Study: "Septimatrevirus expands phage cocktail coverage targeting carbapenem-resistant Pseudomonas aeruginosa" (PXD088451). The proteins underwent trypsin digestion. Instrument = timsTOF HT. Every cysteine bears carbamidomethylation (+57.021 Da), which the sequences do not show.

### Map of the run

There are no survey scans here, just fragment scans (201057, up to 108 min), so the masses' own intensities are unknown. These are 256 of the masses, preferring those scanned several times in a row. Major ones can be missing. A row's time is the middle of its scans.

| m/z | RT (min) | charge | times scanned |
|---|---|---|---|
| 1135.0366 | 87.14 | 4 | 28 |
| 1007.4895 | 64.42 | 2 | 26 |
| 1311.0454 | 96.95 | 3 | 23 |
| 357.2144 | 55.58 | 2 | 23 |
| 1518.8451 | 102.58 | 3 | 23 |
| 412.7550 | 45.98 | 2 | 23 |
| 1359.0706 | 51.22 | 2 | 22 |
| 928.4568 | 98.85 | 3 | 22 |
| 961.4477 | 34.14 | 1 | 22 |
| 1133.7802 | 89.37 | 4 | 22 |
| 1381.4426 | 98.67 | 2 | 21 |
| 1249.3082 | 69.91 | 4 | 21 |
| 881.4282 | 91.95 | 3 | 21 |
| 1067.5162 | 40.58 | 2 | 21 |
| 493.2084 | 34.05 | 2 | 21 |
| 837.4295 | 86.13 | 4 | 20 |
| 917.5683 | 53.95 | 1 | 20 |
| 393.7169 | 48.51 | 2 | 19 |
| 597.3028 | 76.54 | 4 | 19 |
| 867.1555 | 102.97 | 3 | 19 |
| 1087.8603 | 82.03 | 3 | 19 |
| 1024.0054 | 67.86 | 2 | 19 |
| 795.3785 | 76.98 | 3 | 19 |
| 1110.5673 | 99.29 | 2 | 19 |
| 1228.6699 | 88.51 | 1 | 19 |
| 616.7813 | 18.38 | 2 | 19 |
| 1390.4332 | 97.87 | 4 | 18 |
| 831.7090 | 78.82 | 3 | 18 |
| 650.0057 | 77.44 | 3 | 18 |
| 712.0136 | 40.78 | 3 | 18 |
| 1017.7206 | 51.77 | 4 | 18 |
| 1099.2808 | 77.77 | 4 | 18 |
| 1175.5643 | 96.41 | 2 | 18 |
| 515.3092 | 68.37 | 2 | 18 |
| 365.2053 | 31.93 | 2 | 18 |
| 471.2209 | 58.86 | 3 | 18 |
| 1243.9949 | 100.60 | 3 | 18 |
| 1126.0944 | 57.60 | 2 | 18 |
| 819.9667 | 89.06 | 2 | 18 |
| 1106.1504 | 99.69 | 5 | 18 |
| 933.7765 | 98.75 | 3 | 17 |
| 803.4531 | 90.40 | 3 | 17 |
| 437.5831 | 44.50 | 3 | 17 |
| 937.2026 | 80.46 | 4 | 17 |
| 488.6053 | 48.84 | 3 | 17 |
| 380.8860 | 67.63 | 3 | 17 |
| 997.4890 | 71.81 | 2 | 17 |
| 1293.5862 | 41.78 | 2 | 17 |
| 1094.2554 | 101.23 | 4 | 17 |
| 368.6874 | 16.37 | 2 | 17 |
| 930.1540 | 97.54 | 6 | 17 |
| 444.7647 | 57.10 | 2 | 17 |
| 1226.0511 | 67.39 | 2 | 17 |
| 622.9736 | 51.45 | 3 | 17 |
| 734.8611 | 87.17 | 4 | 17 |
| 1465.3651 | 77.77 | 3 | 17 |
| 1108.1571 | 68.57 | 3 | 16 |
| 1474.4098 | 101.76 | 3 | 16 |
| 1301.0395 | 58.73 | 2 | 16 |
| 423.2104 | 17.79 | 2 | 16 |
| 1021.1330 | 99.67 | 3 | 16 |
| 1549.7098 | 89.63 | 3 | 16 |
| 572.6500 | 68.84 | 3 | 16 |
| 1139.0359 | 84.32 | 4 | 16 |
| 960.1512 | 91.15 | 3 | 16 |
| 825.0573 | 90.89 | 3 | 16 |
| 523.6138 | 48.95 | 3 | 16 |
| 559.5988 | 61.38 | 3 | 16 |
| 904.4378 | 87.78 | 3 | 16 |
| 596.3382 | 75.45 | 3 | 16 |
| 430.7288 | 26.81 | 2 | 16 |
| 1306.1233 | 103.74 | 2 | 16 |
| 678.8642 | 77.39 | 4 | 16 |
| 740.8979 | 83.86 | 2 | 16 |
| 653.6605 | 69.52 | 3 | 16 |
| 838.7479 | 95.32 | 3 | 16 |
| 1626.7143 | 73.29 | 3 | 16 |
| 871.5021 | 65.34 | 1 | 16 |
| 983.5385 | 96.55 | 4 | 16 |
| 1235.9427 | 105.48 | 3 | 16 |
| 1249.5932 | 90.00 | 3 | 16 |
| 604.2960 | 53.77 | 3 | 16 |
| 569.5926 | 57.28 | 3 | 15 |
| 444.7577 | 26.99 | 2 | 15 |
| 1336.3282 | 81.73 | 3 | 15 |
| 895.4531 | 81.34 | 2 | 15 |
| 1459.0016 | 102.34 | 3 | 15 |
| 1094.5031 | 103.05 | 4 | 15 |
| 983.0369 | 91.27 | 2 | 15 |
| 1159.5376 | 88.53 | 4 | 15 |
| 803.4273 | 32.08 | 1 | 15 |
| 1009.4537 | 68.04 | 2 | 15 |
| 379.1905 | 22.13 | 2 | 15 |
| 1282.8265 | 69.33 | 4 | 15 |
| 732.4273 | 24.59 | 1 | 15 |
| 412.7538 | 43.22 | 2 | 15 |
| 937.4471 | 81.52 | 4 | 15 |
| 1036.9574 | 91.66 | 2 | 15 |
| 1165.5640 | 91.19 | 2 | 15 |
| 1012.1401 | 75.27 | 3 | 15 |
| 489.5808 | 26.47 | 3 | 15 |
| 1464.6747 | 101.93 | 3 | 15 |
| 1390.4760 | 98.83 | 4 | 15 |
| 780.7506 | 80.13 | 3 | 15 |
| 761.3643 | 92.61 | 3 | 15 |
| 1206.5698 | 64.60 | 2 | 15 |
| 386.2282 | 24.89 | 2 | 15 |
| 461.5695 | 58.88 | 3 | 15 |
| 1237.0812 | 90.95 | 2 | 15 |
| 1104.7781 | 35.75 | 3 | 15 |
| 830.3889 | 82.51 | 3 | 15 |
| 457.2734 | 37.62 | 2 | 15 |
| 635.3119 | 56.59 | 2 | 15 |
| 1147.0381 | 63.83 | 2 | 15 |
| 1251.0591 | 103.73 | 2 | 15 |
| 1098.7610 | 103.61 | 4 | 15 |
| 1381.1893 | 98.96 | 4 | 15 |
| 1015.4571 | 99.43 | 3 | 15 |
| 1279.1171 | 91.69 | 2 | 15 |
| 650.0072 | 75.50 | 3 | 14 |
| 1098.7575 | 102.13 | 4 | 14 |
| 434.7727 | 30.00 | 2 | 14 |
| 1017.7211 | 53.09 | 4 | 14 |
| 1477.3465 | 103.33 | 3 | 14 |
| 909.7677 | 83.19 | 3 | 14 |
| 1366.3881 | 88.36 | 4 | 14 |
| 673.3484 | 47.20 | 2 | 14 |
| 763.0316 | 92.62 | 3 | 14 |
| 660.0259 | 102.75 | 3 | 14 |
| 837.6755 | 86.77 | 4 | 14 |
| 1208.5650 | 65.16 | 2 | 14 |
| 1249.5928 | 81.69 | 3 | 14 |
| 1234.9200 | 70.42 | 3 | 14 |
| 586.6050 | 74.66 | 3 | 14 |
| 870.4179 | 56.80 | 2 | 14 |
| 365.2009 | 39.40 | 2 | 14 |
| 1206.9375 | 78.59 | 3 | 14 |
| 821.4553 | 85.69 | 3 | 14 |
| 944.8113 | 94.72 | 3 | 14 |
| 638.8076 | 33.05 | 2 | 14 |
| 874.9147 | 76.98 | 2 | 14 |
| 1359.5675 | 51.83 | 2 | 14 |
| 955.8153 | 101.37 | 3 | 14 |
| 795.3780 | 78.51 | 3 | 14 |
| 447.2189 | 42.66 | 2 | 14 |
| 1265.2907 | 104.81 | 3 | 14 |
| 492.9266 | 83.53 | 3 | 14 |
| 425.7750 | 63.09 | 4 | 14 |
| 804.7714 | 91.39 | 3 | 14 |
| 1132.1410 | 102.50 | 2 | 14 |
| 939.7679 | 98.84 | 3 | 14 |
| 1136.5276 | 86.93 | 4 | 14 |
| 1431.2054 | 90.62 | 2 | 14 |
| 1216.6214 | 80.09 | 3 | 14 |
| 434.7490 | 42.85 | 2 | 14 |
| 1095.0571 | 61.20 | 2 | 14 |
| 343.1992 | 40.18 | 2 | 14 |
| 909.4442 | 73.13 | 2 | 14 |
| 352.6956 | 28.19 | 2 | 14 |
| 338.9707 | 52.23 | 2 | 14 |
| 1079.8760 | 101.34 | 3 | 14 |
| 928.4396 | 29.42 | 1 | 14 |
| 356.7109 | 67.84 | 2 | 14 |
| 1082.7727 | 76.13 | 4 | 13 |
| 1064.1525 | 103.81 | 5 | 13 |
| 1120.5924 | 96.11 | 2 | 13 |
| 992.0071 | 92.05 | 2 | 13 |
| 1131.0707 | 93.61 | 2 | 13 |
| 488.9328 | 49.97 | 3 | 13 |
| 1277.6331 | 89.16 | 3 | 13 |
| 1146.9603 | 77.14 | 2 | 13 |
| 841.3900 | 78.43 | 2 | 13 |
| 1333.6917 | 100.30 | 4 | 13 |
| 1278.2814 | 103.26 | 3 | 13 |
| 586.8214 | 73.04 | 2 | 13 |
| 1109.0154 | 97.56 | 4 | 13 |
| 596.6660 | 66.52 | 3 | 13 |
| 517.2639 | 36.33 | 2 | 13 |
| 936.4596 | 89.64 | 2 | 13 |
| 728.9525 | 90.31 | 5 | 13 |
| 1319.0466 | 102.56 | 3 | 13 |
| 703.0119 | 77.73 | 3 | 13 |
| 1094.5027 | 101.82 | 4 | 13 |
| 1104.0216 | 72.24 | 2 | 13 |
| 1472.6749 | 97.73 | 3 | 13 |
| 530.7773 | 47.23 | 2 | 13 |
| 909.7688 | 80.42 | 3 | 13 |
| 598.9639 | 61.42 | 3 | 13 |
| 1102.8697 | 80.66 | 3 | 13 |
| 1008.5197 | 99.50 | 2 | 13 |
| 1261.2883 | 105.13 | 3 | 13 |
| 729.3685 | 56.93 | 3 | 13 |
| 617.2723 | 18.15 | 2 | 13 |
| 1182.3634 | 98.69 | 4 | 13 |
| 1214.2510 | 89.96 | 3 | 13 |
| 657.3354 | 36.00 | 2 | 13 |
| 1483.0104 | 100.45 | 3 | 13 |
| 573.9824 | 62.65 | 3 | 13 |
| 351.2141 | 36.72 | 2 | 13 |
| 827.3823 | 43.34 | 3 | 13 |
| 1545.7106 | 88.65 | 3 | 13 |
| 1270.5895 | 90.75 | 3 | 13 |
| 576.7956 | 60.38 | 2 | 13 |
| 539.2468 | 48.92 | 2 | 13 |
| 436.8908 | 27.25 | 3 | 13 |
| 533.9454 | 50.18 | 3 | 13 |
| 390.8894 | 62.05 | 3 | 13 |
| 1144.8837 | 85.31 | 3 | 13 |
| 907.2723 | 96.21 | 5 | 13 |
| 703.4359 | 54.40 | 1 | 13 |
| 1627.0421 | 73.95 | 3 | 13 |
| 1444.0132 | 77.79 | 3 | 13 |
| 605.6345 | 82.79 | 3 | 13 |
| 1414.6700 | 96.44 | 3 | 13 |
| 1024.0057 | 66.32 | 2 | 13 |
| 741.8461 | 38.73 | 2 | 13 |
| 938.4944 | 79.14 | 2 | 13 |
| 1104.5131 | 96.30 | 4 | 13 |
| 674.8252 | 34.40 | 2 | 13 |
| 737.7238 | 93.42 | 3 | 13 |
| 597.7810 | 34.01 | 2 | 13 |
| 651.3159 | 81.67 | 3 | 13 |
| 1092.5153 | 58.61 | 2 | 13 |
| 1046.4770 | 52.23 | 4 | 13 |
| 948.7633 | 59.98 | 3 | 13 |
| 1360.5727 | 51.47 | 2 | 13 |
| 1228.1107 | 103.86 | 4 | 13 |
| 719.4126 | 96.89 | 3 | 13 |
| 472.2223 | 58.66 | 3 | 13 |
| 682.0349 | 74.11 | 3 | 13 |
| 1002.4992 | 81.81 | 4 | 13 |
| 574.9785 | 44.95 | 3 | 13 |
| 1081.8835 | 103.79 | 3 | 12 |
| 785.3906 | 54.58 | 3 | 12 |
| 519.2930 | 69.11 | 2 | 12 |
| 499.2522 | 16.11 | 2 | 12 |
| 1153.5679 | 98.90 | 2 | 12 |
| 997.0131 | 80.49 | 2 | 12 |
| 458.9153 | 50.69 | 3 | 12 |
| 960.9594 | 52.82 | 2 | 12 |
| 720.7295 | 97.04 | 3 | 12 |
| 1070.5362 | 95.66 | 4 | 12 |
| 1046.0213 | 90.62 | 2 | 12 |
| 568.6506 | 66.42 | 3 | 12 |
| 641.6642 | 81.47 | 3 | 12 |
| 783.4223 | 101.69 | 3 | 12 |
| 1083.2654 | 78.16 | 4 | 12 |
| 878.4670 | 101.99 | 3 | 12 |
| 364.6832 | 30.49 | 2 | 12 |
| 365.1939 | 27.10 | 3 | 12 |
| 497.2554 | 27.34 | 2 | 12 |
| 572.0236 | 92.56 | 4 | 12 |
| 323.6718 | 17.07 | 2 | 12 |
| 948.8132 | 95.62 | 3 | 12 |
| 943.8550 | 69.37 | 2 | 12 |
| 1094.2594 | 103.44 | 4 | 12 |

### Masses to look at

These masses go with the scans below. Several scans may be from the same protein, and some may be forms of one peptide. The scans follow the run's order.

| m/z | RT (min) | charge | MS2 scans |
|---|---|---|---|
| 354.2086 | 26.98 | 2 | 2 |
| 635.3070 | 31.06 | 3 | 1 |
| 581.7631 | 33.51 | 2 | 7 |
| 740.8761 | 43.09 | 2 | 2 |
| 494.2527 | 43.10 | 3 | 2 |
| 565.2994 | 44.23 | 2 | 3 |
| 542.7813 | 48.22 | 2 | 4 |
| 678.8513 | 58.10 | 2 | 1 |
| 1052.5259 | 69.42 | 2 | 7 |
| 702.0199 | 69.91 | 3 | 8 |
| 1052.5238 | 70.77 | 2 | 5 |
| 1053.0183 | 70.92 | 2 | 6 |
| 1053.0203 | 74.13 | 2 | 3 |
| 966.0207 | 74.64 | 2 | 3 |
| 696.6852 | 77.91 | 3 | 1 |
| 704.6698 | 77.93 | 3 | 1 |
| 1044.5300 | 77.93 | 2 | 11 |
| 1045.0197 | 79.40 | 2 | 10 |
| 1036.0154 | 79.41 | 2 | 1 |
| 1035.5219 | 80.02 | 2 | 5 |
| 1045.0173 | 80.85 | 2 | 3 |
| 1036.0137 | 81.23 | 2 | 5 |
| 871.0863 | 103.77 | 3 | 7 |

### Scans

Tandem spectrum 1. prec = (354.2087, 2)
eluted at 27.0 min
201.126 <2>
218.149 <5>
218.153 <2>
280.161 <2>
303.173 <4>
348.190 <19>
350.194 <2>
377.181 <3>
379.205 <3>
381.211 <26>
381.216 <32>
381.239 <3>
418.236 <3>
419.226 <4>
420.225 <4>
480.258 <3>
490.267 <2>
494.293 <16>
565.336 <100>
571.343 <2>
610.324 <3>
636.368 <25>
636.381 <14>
Suggested sequence: AAAIYAK
How sure: 0.90
Other possibilities: none
Peak labels: {"201.126": "y2-NH3", "218.149": "y2", "348.190": "int AIY", "381.211": "y3", "419.226": "int AAIY", "490.267": "b5", "494.293": "y4", "565.336": "y5", "636.368": "y6"}

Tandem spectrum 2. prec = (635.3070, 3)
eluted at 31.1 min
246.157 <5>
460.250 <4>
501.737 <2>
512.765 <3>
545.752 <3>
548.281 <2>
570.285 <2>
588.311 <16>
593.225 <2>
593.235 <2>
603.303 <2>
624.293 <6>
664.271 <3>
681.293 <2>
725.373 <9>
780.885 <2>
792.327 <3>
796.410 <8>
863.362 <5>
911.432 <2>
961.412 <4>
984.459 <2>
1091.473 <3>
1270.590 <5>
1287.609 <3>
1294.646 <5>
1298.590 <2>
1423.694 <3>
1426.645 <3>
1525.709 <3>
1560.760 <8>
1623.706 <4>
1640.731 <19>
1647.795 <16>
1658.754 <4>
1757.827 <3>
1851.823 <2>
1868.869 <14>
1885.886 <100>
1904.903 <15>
Suggested sequence: QQSHEAQALDAHQVDAR
How sure: 0.99
Other possibilities: none
Peak labels: {"246.157": "y2", "460.250": "y4", "512.765": "y9++", "545.752": "b10-H2O++", "548.281": "y10++", "588.311": "y5", "593.235": "b5-NH3", "603.303": "y11-H2O++", "664.271": "b6-NH3", "681.293": "b6", "725.373": "y6", "780.885": "y14++", "792.327": "b7-NH3", "796.410": "y7", "863.362": "b8-NH3", "911.432": "y8", "1091.473": "b10-NH3", "1294.646": "y12", "1298.590": "b12-H2O", "1423.694": "y13", "1426.645": "b13-H2O", "1525.709": "b14-H2O", "1560.760": "y14", "1640.731": "b15-H2O", "1647.795": "y15", "1658.754": "b15", "1757.827": "y16-H2O"}

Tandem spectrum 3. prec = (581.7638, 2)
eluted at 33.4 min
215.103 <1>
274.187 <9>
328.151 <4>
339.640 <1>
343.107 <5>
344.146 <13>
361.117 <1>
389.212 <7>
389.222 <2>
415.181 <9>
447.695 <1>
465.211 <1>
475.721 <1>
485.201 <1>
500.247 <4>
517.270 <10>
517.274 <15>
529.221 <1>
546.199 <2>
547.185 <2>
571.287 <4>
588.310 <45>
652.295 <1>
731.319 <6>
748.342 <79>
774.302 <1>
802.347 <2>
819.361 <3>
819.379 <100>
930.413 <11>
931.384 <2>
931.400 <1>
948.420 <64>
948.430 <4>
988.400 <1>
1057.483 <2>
Suggested sequence: DVEACAQDVR
How sure: 0.99
Other possibilities: none
Source protein: Phage protein (A0A6M4B7L0, Pseudomonas phage Epa15)
Peak labels: {"215.103": "b2", "274.187": "y2", "343.107": "int EAC-H2O", "344.146": "b3", "361.117": "int EAC", "389.212": "y3", "415.181": "b4", "500.247": "y4-NH3", "517.274": "y4", "571.287": "y5-NH3", "588.310": "y5", "731.319": "y6-NH3", "748.342": "y6", "774.302": "b7", "802.347": "y7-NH3", "819.379": "y7", "930.413": "y8-H2O", "931.400": "y8-NH3", "948.420": "y8", "988.400": "b9"}

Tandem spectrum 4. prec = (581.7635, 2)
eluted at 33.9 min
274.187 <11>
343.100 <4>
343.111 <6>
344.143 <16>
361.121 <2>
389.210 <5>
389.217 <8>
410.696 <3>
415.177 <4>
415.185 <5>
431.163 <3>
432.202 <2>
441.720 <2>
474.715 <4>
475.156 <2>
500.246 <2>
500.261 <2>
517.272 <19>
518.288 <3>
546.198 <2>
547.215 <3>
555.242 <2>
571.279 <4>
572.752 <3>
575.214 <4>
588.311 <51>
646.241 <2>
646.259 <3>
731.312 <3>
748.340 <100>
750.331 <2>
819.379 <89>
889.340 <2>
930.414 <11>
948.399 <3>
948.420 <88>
The same precursor as scan 3 and at about the same time. Shared peaks include scan 3's b4, y2, y3, y4, y5, y6, y7 and y8.
Suggested sequence: DVEACAQDVR
How sure: 0.99
Other possibilities: none
Source protein: Phage protein (A0A6M4B7L0, Pseudomonas phage Epa15)
Peak labels: {"274.187": "y2", "343.111": "int EAC-H2O", "344.143": "b3", "361.121": "int EAC", "389.217": "y3", "415.185": "b4", "474.715": "y8++", "500.246": "y4-NH3", "517.272": "y4", "547.215": "a5", "571.279": "y5-NH3", "572.752": "p-H2O++", "575.214": "b5", "588.311": "y5", "646.259": "b6", "731.312": "y6-NH3", "748.340": "y6", "819.379": "y7", "889.340": "b8", "930.414": "y8-H2O", "948.420": "y8"}

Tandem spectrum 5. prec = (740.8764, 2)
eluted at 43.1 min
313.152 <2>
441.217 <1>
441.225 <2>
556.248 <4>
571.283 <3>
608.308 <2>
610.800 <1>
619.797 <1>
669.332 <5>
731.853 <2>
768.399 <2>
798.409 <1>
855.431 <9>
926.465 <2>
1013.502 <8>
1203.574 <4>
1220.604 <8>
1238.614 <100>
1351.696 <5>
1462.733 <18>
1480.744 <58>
Suggested sequence: ELPQSASVIDHER
How sure: 0.99
Other possibilities: none
Peak labels: {"313.152": "int PQS", "441.217": "y3", "556.248": "y4", "571.283": "y10++", "608.308": "b6-H2O", "610.800": "y11-H2O++", "669.332": "y5", "768.399": "y6", "855.431": "y7", "926.465": "y8", "1013.502": "y9", "1220.604": "y11-H2O", "1238.614": "y11", "1351.696": "y12", "1480.744": "p"}

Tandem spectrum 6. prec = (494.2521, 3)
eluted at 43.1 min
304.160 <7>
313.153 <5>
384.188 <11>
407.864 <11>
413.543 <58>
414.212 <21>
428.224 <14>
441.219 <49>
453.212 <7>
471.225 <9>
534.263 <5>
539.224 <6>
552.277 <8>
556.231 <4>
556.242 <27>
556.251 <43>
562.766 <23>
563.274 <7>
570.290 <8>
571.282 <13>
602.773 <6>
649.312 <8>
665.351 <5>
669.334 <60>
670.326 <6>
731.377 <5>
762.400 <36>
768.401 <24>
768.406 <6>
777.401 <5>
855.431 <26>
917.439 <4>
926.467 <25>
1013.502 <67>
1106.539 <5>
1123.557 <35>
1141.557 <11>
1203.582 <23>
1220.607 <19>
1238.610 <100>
Same neutral mass as scan 5, in a different charge state and at about the same time. Shared peaks include scan 5's y4, y5, y6, y7, y8, y9, y10++ and y11.
Suggested sequence: ELPQSASVIDHER
How sure: 0.99
Other possibilities: none
Peak labels: {"304.160": "y2", "313.153": "int PQS", "384.188": "int PQSA", "413.543": "y11+++", "428.224": "y7++", "441.219": "y3", "539.224": "y4-NH3", "556.251": "y4", "562.766": "y10-NH3++", "570.290": "int PQSASV", "571.282": "y10++", "669.334": "y5", "768.401": "y6", "855.431": "y7", "926.467": "y8", "1013.502": "y9", "1123.557": "y10-H2O", "1141.557": "y10", "1220.607": "y11-H2O", "1238.610": "y11"}

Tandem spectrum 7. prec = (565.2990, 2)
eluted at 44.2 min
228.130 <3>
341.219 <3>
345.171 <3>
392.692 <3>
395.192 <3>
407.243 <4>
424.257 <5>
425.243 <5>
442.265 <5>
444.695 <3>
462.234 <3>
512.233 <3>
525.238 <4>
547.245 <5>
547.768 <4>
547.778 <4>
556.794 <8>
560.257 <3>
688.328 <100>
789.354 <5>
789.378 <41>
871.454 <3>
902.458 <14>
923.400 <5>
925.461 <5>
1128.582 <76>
Suggested sequence: LNLTPEETGR
How sure: 0.90
Other possibilities: none
Peak labels: {"228.130": "b2", "341.219": "b3", "395.192": "y7++", "424.257": "b4-H2O", "425.243": "b4-NH3", "442.265": "b4", "462.234": "y4", "688.328": "y6", "789.378": "y7", "902.458": "y8"}

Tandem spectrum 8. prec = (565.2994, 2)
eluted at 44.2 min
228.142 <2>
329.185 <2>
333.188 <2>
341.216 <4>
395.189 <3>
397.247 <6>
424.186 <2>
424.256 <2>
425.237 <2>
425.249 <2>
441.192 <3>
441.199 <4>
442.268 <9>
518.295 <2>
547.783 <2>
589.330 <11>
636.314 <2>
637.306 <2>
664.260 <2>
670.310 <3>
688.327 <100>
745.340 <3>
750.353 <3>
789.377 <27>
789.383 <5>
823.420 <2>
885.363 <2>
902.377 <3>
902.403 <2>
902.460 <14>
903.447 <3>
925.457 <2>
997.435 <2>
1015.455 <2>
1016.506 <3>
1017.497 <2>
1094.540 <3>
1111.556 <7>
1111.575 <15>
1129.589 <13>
Same precursor as scan 7 and at about the same time. The peaks in common include scan 7's b3, b4, y6, y7, y7++ and y8.
Suggested sequence: LNLTPEETGR
How sure: 0.99
Other possibilities: none
Peak labels: {"329.185": "int NLT", "333.188": "y3", "341.216": "b3", "395.189": "y7++", "424.256": "b4-H2O", "425.237": "b4-NH3", "442.268": "b4", "670.310": "y6-H2O", "688.327": "y6", "789.377": "y7", "902.460": "y8", "1016.506": "y9", "1129.589": "p"}

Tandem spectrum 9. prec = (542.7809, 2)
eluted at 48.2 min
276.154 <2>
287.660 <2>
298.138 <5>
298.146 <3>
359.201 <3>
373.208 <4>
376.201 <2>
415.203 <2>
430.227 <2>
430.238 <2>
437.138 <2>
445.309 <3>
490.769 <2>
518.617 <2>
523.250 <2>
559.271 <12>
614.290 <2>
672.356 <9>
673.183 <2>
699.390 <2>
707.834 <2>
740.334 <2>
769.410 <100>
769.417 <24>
Suggested sequence: DSLPLEGPEK
How sure: 0.99
Other possibilities: none
Peak labels: {"276.154": "y2", "298.138": "b3-H2O", "373.208": "y3", "376.201": "y7-H2O++", "430.227": "y4", "559.271": "y5", "672.356": "y6", "769.410": "y7"}

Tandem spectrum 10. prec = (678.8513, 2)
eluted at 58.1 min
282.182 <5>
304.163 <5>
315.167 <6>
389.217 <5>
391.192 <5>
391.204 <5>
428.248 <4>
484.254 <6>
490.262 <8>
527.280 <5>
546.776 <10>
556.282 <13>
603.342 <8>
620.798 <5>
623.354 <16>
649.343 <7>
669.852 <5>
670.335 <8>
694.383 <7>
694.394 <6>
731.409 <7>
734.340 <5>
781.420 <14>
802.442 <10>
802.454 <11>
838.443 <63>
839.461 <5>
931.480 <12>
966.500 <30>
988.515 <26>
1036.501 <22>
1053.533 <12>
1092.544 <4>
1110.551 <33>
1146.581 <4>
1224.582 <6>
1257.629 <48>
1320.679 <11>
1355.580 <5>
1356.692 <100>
Suggested sequence: VFGSQGSATFLSR
How sure: 0.99
Other possibilities: none
Peak labels: {"304.163": "b3", "391.192": "b4", "527.280": "y10++", "546.776": "y11-H2O++", "620.798": "y12-NH3++", "623.354": "y5", "669.852": "p-H2O++", "670.335": "p-NH3++", "694.383": "y6", "734.340": "b8", "781.420": "y7", "838.443": "y8", "966.500": "y9", "1036.501": "y10-NH3", "1053.533": "y10", "1092.544": "y11-H2O", "1110.551": "y11", "1257.629": "y12", "1356.692": "p"}

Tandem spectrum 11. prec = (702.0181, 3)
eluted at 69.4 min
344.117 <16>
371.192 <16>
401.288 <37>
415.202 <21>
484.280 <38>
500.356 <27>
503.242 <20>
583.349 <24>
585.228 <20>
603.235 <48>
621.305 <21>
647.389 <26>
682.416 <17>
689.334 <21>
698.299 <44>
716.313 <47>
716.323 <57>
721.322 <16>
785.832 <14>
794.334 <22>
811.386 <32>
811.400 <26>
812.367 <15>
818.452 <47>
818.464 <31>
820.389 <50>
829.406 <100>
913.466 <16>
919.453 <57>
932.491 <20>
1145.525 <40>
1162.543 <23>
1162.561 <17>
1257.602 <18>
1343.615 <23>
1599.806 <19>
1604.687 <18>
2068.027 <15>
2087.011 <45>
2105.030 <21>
Suggested sequence: TGTNNDILLDDNGNM[+15.9949]VILR
How sure: 0.99
Other possibilities: none
Source protein: Phage protein (A0A6M4B7L0, Pseudomonas phage Epa15)
Peak labels: {"401.288": "y3", "500.356": "y4", "585.228": "b6-H2O", "603.235": "b6", "647.389": "y5", "698.299": "b7-H2O", "716.323": "b7", "811.400": "b8-H2O", "812.367": "b8-NH3", "818.452": "y7", "829.406": "b8", "932.491": "y8", "1145.525": "y10-NH3", "1162.543": "y10", "1257.602": "y11-H2O", "1343.615": "b13", "1599.806": "y14-NH3", "1604.687": "b15"}
Likely co-fragmented peptide: DVVGLVVAM[+15.9949]PDGSK [z=2] - b4 371.192, b5 484.280, b6 583.349, b7 682.416, y7 721.322, y8 820.389, y9 919.453

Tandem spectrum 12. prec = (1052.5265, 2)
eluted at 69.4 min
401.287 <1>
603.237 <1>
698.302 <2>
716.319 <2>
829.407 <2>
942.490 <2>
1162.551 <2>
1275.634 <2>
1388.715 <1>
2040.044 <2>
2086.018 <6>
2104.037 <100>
The same neutral mass as scan 11, in a different charge state and at about the same time. Recurring here: that scan's b6, b7, b8, y3 and y10.
Suggested sequence: TGTNNDILLDDNGNM[+15.9949]VILR
How sure: 0.90
Other possibilities: none
Source protein: Phage protein (A0A6M4B7L0, Pseudomonas phage Epa15)
Peak labels: {"401.287": "y3", "603.237": "b6", "716.319": "b7", "829.407": "b8", "942.490": "b9", "1162.551": "y10", "1275.634": "y11", "1388.715": "y12", "2104.037": "p"}

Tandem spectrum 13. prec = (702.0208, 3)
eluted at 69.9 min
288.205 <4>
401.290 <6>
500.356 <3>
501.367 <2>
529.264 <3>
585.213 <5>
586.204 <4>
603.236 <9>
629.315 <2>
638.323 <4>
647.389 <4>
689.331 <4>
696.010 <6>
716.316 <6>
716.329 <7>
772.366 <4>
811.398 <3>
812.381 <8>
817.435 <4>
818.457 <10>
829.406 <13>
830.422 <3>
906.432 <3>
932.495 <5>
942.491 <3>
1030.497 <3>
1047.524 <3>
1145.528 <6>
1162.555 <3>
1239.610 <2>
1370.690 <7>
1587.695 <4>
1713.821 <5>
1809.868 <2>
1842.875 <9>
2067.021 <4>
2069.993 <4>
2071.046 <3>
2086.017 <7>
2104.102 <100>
The same neutral mass as scan 12, at another charge. The peaks in common include that scan's b6, b7, b8, b9, y3 and y10.
Suggested sequence: TGTNNDILLDDNGNM[+15.9949]VILR
How sure: 0.99
Other possibilities: none
Source protein: Phage protein (A0A6M4B7L0, Pseudomonas phage Epa15)
Peak labels: {"288.205": "y2", "401.290": "y3", "500.356": "y4", "586.204": "b6-NH3", "603.236": "b6", "629.315": "y11-H2O++", "638.323": "y11++", "647.389": "y5", "696.010": "p-H2O+++", "716.316": "b7", "811.398": "b8-H2O", "812.381": "b8-NH3", "818.457": "y7", "829.406": "b8", "932.495": "y8", "942.491": "b9", "1030.497": "y9-NH3", "1047.524": "y9", "1145.528": "y10-NH3", "1162.555": "y10", "1370.690": "y12-H2O"}

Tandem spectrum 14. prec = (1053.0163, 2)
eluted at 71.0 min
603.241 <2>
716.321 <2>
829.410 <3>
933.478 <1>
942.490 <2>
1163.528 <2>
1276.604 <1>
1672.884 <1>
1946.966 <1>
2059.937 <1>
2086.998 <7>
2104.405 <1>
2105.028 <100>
Relative to scan 13, the neutral mass is about 0.98 Da heavier. Recurring here: that scan's b6, b7, b8 and b9. Moved by the same mass: scan 13's y8 to 933.478, y10 to 1163.528.
Suggested sequence: TGTNNDILLDDN[+0.9840]GNM[+15.9949]VILR
How sure: 0.70
Other possibilities: TGTNNDILLDDNGN[+0.9840]M[+15.9949]VILR (prob. 0.15); something else (prob. 0.15)
Positional isomers that this scan does not fully resolve.
Source protein: Phage protein (A0A6M4B7L0, Pseudomonas phage Epa15)
Peak labels, assuming the first: {"603.241": "b6", "716.321": "b7", "829.410": "b8", "933.478": "y8", "942.490": "b9", "1163.528": "y10", "1276.604": "y11", "1946.966": "y17", "2105.028": "p"}

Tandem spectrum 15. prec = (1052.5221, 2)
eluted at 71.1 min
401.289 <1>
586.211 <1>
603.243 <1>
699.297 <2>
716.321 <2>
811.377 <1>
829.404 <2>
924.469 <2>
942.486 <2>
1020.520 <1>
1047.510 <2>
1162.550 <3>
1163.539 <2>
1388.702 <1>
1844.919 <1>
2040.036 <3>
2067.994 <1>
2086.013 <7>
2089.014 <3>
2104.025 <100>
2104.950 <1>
The same neutral mass as scan 11, in a different charge state, but 2 min later. Recurring here: that scan's b6, b7, b8, y3 and y10.
Suggested sequence: TGTNNDILLDDNGNM[+15.9949]VILR
How sure: 0.90
Other possibilities: none
Source protein: Phage protein (A0A6M4B7L0, Pseudomonas phage Epa15)
Peak labels: {"401.289": "y3", "586.211": "b6-NH3", "603.243": "b6", "699.297": "b7-NH3", "716.321": "b7", "829.404": "b8", "924.469": "b9-H2O", "942.486": "b9", "1020.520": "p-CH4SO++", "1047.510": "y9", "1162.550": "y10", "1388.702": "y12", "1844.919": "y16", "2104.025": "p"}

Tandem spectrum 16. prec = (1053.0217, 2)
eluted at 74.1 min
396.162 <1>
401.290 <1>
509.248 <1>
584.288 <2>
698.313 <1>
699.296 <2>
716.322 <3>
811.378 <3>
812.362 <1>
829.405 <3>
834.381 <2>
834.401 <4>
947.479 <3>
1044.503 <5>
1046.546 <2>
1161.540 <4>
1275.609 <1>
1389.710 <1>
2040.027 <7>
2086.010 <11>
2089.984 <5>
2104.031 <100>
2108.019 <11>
Suggested sequence: TGTNNDILLDDN[+0.9840]GNM[+15.9949]VILR
How sure: 0.40
Other possibilities: TGTNNDILLDDNGN[+0.9840]M[+15.9949]VILR (prob. 0.10); something else (prob. 0.50)
Positional isomers that this scan does not fully resolve.
Source protein: Phage protein (A0A6M4B7L0, Pseudomonas phage Epa15), if the peptide is right
Peak labels, assuming the first: {"401.290": "y3", "698.313": "b7-H2O", "699.296": "b7-NH3", "716.322": "b7", "829.405": "b8", "1044.503": "p-NH3++", "1389.710": "y12"}

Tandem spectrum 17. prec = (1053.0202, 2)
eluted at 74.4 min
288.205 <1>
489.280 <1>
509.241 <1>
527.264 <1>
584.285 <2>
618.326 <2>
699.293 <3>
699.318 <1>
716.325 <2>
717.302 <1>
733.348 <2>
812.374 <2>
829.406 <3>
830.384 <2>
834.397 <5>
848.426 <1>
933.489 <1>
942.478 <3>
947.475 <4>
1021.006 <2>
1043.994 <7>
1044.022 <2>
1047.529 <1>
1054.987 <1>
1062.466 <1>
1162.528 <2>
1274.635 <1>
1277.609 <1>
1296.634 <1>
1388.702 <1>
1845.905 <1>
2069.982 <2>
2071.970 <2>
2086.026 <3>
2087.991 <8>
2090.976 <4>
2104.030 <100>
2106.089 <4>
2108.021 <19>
Suggested sequence: TGTN[+0.9840]NDILLDDNGNM[+15.9949]VILR
How sure: 0.35
Other possibilities: TGTNN[+0.9840]DILLDDNGNM[+15.9949]VILR (prob. 0.30); TGTNNDILLDDN[+0.9840]GNM[+15.9949]VILR (prob. 0.10); TGTNNDILLDDNGNM[+15.9949]VILR with an M+1 precursor (prob. 0.05); something else (prob. 0.20)
Source protein: Phage protein (A0A6M4B7L0, Pseudomonas phage Epa15), if the peptide is right
Peak labels, assuming the first: {"288.205": "y2", "699.293": "b7-H2O", "717.302": "b7", "812.374": "b8-H2O", "830.384": "b8", "1021.006": "p-CH4SO++", "1043.994": "p-H2O++", "1047.529": "y9", "1388.702": "y12", "1845.905": "y16"}

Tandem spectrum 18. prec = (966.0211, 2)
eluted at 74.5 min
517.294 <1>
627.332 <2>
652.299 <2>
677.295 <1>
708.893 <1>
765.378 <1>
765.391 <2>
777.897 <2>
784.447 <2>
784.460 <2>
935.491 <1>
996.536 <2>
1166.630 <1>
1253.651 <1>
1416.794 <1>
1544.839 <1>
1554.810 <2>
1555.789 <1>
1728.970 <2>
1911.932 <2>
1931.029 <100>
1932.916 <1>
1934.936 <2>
Suggested sequence: SDALQHIGLPDPAVLEQK
How sure: 0.90
Other possibilities: none
Peak labels: {"517.294": "y4", "652.299": "b6", "708.893": "y13++", "765.391": "b7", "784.460": "y7", "935.491": "b9", "996.536": "y9", "1166.630": "y11", "1416.794": "y13", "1544.839": "y14", "1728.970": "y16", "1931.029": "p"}

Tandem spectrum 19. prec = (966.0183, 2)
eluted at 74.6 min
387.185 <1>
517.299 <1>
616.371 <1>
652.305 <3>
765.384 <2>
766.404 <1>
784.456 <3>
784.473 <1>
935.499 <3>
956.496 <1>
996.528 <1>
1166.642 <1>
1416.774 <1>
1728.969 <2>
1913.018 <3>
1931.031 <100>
Same precursor as scan 18 and at about the same time. The peaks in common include scan 18's b7, b9, y4, y7, y9, y11, y13 and y16.
Suggested sequence: SDALQHIGLPDPAVLEQK
How sure: 0.99
Other possibilities: none
Peak labels: {"387.185": "b4", "517.299": "y4", "616.371": "y5", "652.305": "b6", "765.384": "b7", "784.456": "y7", "935.499": "b9", "996.528": "y9", "1166.642": "y11", "1416.774": "y13", "1728.969": "y16", "1931.031": "p"}

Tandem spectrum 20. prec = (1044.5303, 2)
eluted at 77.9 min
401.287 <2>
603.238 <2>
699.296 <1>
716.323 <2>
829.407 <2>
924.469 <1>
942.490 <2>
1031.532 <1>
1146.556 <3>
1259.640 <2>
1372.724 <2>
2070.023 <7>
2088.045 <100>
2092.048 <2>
Relative to scan 15, this peptide measures about 15.98 Da lighter. Shared peaks include scan 15's b6, b7, b8, b9 and y3. Moved by the same mass: that scan's y9 to 1031.532, y10 to 1146.556, y12 to 1372.724.
Suggested sequence: TGTNNDILLDDNGNMVILR
How sure: 0.90
Other possibilities: none
Source protein: Phage protein (A0A6M4B7L0, Pseudomonas phage Epa15)
Peak labels: {"401.287": "y3", "603.238": "b6", "699.296": "b7-NH3", "716.323": "b7", "829.407": "b8", "942.490": "b9", "1031.532": "y9", "1146.556": "y10", "1259.640": "y11", "1372.724": "y12", "2088.045": "p"}

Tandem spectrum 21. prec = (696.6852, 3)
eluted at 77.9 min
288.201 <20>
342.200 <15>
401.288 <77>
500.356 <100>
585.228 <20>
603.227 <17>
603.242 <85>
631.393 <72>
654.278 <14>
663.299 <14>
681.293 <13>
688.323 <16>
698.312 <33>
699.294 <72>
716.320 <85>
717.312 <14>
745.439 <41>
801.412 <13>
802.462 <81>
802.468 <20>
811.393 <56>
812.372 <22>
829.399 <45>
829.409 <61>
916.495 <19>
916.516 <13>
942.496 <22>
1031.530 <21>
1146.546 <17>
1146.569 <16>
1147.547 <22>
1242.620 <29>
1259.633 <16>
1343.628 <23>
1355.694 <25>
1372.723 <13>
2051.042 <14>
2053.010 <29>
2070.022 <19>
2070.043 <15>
The same neutral mass as scan 20, at another charge and at about the same time. The peaks in common include scan 20's b7, b8, b9, y3, y9, y10, y11 and y12.
Suggested sequence: TGTNNDILLDDNGNMVILR
How sure: 0.99
Other possibilities: none
Source protein: Phage protein (A0A6M4B7L0, Pseudomonas phage Epa15)
Peak labels: {"288.201": "y2", "342.200": "int DIL", "401.288": "y3", "500.356": "y4", "585.228": "b6-H2O", "603.242": "b6", "631.393": "y5", "688.323": "a7", "698.312": "b7-H2O", "699.294": "b7-NH3", "716.320": "b7", "745.439": "y6", "801.412": "a8", "802.462": "y7", "811.393": "b8-H2O", "812.372": "b8-NH3", "829.409": "b8", "916.495": "y8", "942.496": "b9", "1031.530": "y9", "1146.569": "y10", "1242.620": "y11-NH3", "1259.633": "y11", "1343.628": "b13", "1355.694": "y12-NH3", "1372.723": "y12"}

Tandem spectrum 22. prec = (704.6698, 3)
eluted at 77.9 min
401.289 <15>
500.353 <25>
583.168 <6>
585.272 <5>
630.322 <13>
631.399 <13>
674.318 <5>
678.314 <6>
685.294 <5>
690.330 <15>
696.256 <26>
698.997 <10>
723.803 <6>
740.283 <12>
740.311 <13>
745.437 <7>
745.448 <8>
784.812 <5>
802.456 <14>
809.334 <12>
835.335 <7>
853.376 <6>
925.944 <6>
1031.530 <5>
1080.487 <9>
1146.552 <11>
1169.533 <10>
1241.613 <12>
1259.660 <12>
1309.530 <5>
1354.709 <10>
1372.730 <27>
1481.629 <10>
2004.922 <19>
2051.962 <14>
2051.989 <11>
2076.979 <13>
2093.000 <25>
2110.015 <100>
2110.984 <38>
Compared with scan 20, this peptide measures about 23.94 Da heavier. Recurring here: that scan's y3, y9, y10, y11 and y12.
Suggested sequence: TGTNNDILLDDNGNMVILR and an aluminium ion in place of three protons (+23.958 Da), position not fixed by the fragments
How sure: 0.90
Other possibilities: none
Source protein: Phage protein (A0A6M4B7L0, Pseudomonas phage Epa15)
Peak labels: {"401.289": "y3", "500.353": "y4", "630.322": "y11++", "631.399": "y5", "698.997": "p-NH3+++", "740.283": "b7", "745.437": "y6", "802.456": "y7", "853.376": "b8", "1031.530": "y9", "1146.552": "y10", "1241.613": "y11-H2O", "1259.660": "y11", "1354.709": "y12-H2O", "1372.730": "y12", "1481.629": "b14"}

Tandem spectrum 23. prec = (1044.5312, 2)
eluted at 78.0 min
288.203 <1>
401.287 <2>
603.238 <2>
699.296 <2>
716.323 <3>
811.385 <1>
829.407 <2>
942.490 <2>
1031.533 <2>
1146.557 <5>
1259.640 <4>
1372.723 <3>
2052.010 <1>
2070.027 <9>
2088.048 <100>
Same precursor as scan 20 and at about the same time. The peaks in common include that scan's b7, b8, b9, y3, y9, y10, y11 and y12.
Suggested sequence: TGTNNDILLDDNGNMVILR
How sure: 0.90
Other possibilities: none
Source protein: Phage protein (A0A6M4B7L0, Pseudomonas phage Epa15)
Peak labels: {"288.203": "y2", "401.287": "y3", "603.238": "b6", "699.296": "b7-NH3", "716.323": "b7", "829.407": "b8", "942.490": "b9", "1031.533": "y9", "1146.557": "y10", "1259.640": "y11", "1372.723": "y12", "2088.048": "p"}

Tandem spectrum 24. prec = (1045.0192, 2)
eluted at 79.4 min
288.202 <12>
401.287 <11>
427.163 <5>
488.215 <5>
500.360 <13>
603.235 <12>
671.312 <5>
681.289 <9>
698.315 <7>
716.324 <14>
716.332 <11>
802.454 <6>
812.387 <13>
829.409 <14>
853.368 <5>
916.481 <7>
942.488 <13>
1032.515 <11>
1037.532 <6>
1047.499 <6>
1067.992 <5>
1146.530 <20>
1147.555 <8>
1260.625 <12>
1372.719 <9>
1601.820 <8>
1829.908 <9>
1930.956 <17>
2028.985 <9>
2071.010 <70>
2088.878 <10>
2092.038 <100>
Against scan 23, the neutral mass is about 0.98 Da heavier. Shared peaks include that scan's b6, b7, b8, b9, y2 and y3. Shifted by that mass: scan 23's y9 to 1032.515, y10 to 1147.555, y11 to 1260.625.
Suggested sequence: TGTNNDILLDDN[+0.9840]GNMVILR
How sure: 0.95
Other possibilities: none
Source protein: Phage protein (A0A6M4B7L0, Pseudomonas phage Epa15)
Peak labels: {"288.202": "y2", "401.287": "y3", "488.215": "b5", "500.360": "y4", "603.235": "b6", "698.315": "b7-H2O", "716.324": "b7", "802.454": "y7", "812.387": "b8-NH3", "829.409": "b8", "942.488": "b9", "1032.515": "y9", "1147.555": "y10", "1260.625": "y11", "1601.820": "y14", "1829.908": "y16", "1930.956": "y17"}

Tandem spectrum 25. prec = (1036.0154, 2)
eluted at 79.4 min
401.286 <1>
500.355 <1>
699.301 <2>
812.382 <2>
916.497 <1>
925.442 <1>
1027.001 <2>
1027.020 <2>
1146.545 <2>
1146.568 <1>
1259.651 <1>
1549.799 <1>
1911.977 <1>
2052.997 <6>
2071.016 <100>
Suggested sequence: TGTN[-17.0265]NDILLDDNGNMVILR
How sure: 0.20
Other possibilities: TGTNN[-17.0265]DILLDDNGNMVILR (prob. 0.20); something else (prob. 0.60)
Positional isomers that this scan does not fully resolve.
Source protein: Phage protein (A0A6M4B7L0, Pseudomonas phage Epa15), if the peptide is right
Peak labels, assuming the first: {"401.286": "y3", "500.355": "y4", "699.301": "b7", "812.382": "b8", "916.497": "y8", "1027.001": "p-H2O++", "1146.568": "y10", "1259.651": "y11", "2071.016": "p"}

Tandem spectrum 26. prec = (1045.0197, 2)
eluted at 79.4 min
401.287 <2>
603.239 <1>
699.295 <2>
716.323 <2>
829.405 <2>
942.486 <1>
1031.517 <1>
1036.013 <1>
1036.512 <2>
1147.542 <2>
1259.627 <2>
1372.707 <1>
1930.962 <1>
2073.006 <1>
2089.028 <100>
Suggested sequence: TGTNNDILLDDNGNMVILR with an M+1 precursor
How sure: 0.85
Other possibilities: something else (prob. 0.15)
Source protein: Phage protein (A0A6M4B7L0, Pseudomonas phage Epa15)
Peak labels: {"401.287": "y3", "603.239": "b6", "699.295": "b7-NH3", "716.323": "b7", "829.405": "b8", "942.486": "b9", "1031.517": "y9", "1036.013": "p-NH3++", "1036.512": "p-NH3++ isotope", "1259.627": "y11", "1372.707": "y12"}

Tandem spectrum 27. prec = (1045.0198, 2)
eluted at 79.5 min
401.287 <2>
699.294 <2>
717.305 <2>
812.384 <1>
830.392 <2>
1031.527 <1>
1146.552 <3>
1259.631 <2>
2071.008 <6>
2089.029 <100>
Suggested sequence: TGTN[+0.9840]NDILLDDNGNMVILR
How sure: 0.45
Other possibilities: TGTNN[+0.9840]DILLDDNGNMVILR (prob. 0.40); something else (prob. 0.15)
Positional isomers that this scan does not fully resolve.
Source protein: Phage protein (A0A6M4B7L0, Pseudomonas phage Epa15)
Peak labels, assuming the first: {"401.287": "y3", "699.294": "b7-H2O", "717.305": "b7", "812.384": "b8-H2O", "830.392": "b8", "1031.527": "y9", "1146.552": "y10", "1259.631": "y11", "2089.029": "p"}

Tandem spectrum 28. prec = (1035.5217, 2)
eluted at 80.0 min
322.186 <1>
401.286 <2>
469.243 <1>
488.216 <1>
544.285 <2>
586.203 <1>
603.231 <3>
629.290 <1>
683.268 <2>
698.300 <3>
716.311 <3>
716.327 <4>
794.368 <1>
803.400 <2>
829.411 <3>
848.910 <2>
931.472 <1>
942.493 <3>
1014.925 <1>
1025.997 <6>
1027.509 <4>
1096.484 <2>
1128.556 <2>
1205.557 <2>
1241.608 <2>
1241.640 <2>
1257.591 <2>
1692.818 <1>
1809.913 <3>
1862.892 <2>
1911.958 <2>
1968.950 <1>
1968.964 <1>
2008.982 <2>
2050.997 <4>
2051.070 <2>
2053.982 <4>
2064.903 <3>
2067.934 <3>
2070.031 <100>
Suggested sequence: TGTNNDILLDD[-18.0106]NGNMVILR
How sure: 0.20
Other possibilities: TGTNNDILLD[-18.0106]DNGNMVILR (prob. 0.20); something else (prob. 0.60)
Positional isomers that this scan does not fully resolve.
Source protein: Phage protein (A0A6M4B7L0, Pseudomonas phage Epa15), if the peptide is right
Peak labels, assuming the first: {"401.286": "y3", "488.216": "b5", "586.203": "b6-NH3", "603.231": "b6", "698.300": "b7-H2O", "716.327": "b7", "829.411": "b8", "942.493": "b9", "1128.556": "y10", "1241.640": "y11", "1911.958": "y17", "1968.964": "y18", "2070.031": "p"}

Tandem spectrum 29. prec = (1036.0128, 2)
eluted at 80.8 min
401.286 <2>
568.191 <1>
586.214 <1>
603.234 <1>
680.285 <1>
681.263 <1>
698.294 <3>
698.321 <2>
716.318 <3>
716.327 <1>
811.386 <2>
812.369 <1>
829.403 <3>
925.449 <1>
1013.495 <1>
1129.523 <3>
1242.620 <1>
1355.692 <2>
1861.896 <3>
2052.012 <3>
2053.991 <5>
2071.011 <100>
Suggested sequence: TGTNNDILLDDN[-17.0265]GNMVILR
How sure: 0.20
Other possibilities: TGTNNDILLDDNGN[-17.0265]MVILR (prob. 0.20); something else (prob. 0.60)
Positional isomers that this scan does not fully resolve.
Source protein: Phage protein (A0A6M4B7L0, Pseudomonas phage Epa15), if the peptide is right
Peak labels, assuming the first: {"401.286": "y3", "586.214": "b6-NH3", "603.234": "b6", "716.318": "b7", "811.386": "b8-H2O", "812.369": "b8-NH3", "829.403": "b8", "1129.523": "y10", "1242.620": "y11", "1355.692": "y12", "2071.011": "p"}

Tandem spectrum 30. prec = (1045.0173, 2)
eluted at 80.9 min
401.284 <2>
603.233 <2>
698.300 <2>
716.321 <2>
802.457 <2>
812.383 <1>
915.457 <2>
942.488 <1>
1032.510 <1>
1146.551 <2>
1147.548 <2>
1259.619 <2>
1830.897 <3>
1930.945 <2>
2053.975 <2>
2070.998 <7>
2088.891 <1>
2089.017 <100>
Same precursor as scan 24. Recurring here: that scan's b6, b7, b9, y3, y7, y9, y10 and y17.
Suggested sequence: TGTNNDILLDDN[+0.9840]GNMVILR
How sure: 0.85
Other possibilities: something else (prob. 0.15)
Source protein: Phage protein (A0A6M4B7L0, Pseudomonas phage Epa15)
Peak labels: {"401.284": "y3", "603.233": "b6", "698.300": "b7-H2O", "716.321": "b7", "802.457": "y7", "812.383": "b8-NH3", "915.457": "y16++", "942.488": "b9", "1032.510": "y9", "1147.548": "y10", "1930.945": "y17", "2089.017": "p"}

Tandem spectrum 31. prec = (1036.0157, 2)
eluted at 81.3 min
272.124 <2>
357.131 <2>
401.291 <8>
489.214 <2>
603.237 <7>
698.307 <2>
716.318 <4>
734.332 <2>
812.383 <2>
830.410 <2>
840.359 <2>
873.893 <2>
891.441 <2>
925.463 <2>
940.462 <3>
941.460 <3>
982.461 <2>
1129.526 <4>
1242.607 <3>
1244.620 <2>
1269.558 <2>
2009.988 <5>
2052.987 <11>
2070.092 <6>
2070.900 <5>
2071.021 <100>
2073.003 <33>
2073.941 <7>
Suggested sequence: TGTNNDILLDDN[-17.0265]GNMVILR
How sure: 0.25
Other possibilities: TGTNNDILLDDNGN[-17.0265]MVILR (prob. 0.10); something else (prob. 0.65)
Positional isomers that this scan does not fully resolve.
Source protein: Phage protein (A0A6M4B7L0, Pseudomonas phage Epa15), if the peptide is right
Peak labels, assuming the first: {"401.291": "y3", "603.237": "b6", "698.307": "b7-H2O", "716.318": "b7", "812.383": "b8-NH3", "925.463": "b9-NH3", "1129.526": "y10", "1242.607": "y11", "1269.558": "b12"}

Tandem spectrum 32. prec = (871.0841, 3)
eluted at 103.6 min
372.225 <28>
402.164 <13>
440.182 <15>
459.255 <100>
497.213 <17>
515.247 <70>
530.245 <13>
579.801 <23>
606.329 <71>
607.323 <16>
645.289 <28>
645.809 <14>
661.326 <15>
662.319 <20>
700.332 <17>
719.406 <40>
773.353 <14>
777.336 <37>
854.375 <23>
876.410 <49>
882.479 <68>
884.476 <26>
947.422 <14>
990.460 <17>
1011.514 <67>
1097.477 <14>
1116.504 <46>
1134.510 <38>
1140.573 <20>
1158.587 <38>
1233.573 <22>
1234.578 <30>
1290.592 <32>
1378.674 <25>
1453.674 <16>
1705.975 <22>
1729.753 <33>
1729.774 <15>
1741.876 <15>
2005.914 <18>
Suggested sequence: TGENIFDVNSGVGYFEYIFSPQK
How sure: 0.99
Other possibilities: none
Source protein: Phage protein (A0A6M4B7L0, Pseudomonas phage Epa15)
Peak labels: {"372.225": "y3", "402.164": "b4", "440.182": "int YFE", "459.255": "y4", "515.247": "b5", "579.801": "y9++", "606.329": "y5", "645.289": "b6-NH3", "661.326": "y10++", "662.319": "b6", "719.406": "y6", "777.336": "b7", "876.410": "b8", "882.479": "y7", "990.460": "b9", "1011.514": "y8", "1116.504": "b11-H2O", "1134.510": "b11", "1140.573": "y9-H2O", "1158.587": "y9", "1233.573": "b12", "1234.578": "b12 isotope", "1290.592": "b13", "1378.674": "y11", "1453.674": "b14", "1729.774": "b16", "2005.914": "b18"}

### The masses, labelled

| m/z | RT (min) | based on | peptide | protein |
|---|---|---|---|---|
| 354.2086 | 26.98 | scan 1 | AAAIYAK | - |
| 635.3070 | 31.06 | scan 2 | QQSHEAQALDAHQVDAR | - |
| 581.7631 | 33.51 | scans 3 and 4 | DVEACAQDVR | Phage protein (A0A6M4B7L0) |
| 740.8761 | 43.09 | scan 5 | ELPQSASVIDHER | - |
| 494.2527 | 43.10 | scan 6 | ELPQSASVIDHER | - |
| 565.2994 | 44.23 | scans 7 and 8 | LNLTPEETGR | - |
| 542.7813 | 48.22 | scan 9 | DSLPLEGPEK | - |
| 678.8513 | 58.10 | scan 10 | VFGSQGSATFLSR | - |
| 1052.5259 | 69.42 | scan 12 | TGTNNDILLDDNGNM[+15.9949]VILR | Phage protein (A0A6M4B7L0) |
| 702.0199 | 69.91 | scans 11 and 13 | TGTNNDILLDDNGNM[+15.9949]VILR | Phage protein (A0A6M4B7L0) |
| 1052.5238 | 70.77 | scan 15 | TGTNNDILLDDNGNM[+15.9949]VILR | Phage protein (A0A6M4B7L0) |
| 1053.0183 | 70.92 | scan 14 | TGTNNDILLDDN[+0.9840]GNM[+15.9949]VILR (site uncertain) | Phage protein (A0A6M4B7L0) |
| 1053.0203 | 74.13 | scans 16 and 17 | TGTNNDILLDDN[+0.9840]GNM[+15.9949]VILR (only a guess) | Phage protein (A0A6M4B7L0), if the peptide is right |
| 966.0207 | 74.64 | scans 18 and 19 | SDALQHIGLPDPAVLEQK | - |
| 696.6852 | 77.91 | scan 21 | TGTNNDILLDDNGNMVILR | Phage protein (A0A6M4B7L0) |
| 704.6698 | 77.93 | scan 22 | TGTNNDILLDDNGNMVILR plus an aluminium ion in place of three protons (+23.958 Da), site not determined | Phage protein (A0A6M4B7L0) |
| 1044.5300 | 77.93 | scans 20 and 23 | TGTNNDILLDDNGNMVILR | Phage protein (A0A6M4B7L0) |
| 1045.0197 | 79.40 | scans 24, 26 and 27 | TGTNNDILLDDN[+0.9840]GNMVILR | Phage protein (A0A6M4B7L0) |
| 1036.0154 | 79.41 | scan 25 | TGTN[-17.0265]NDILLDDNGNMVILR (only a guess) | Phage protein (A0A6M4B7L0), if the peptide is right |
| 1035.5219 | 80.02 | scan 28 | TGTNNDILLDD[-18.0106]NGNMVILR (only a guess) | Phage protein (A0A6M4B7L0), if the peptide is right |
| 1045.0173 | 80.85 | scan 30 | TGTNNDILLDDN[+0.9840]GNMVILR | Phage protein (A0A6M4B7L0) |
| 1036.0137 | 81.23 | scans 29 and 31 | TGTNNDILLDDN[-17.0265]GNMVILR (only a guess) | Phage protein (A0A6M4B7L0), if the peptide is right |
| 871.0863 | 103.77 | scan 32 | TGENIFDVNSGVGYFEYIFSPQK | Phage protein (A0A6M4B7L0) |

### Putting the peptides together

- Scans 3, 4, 11, 12, 13, 14, 15, 20, 21, 22, 23, 24, 26, 27, 30 and 32: 3 peptides of Phage protein (A0A6M4B7L0, Pseudomonas phage Epa15). These scans cover residues 8-36 and 43-65 of its 116 residues. Scans 16, 17, 25, 28, 29 and 31 may belong here too.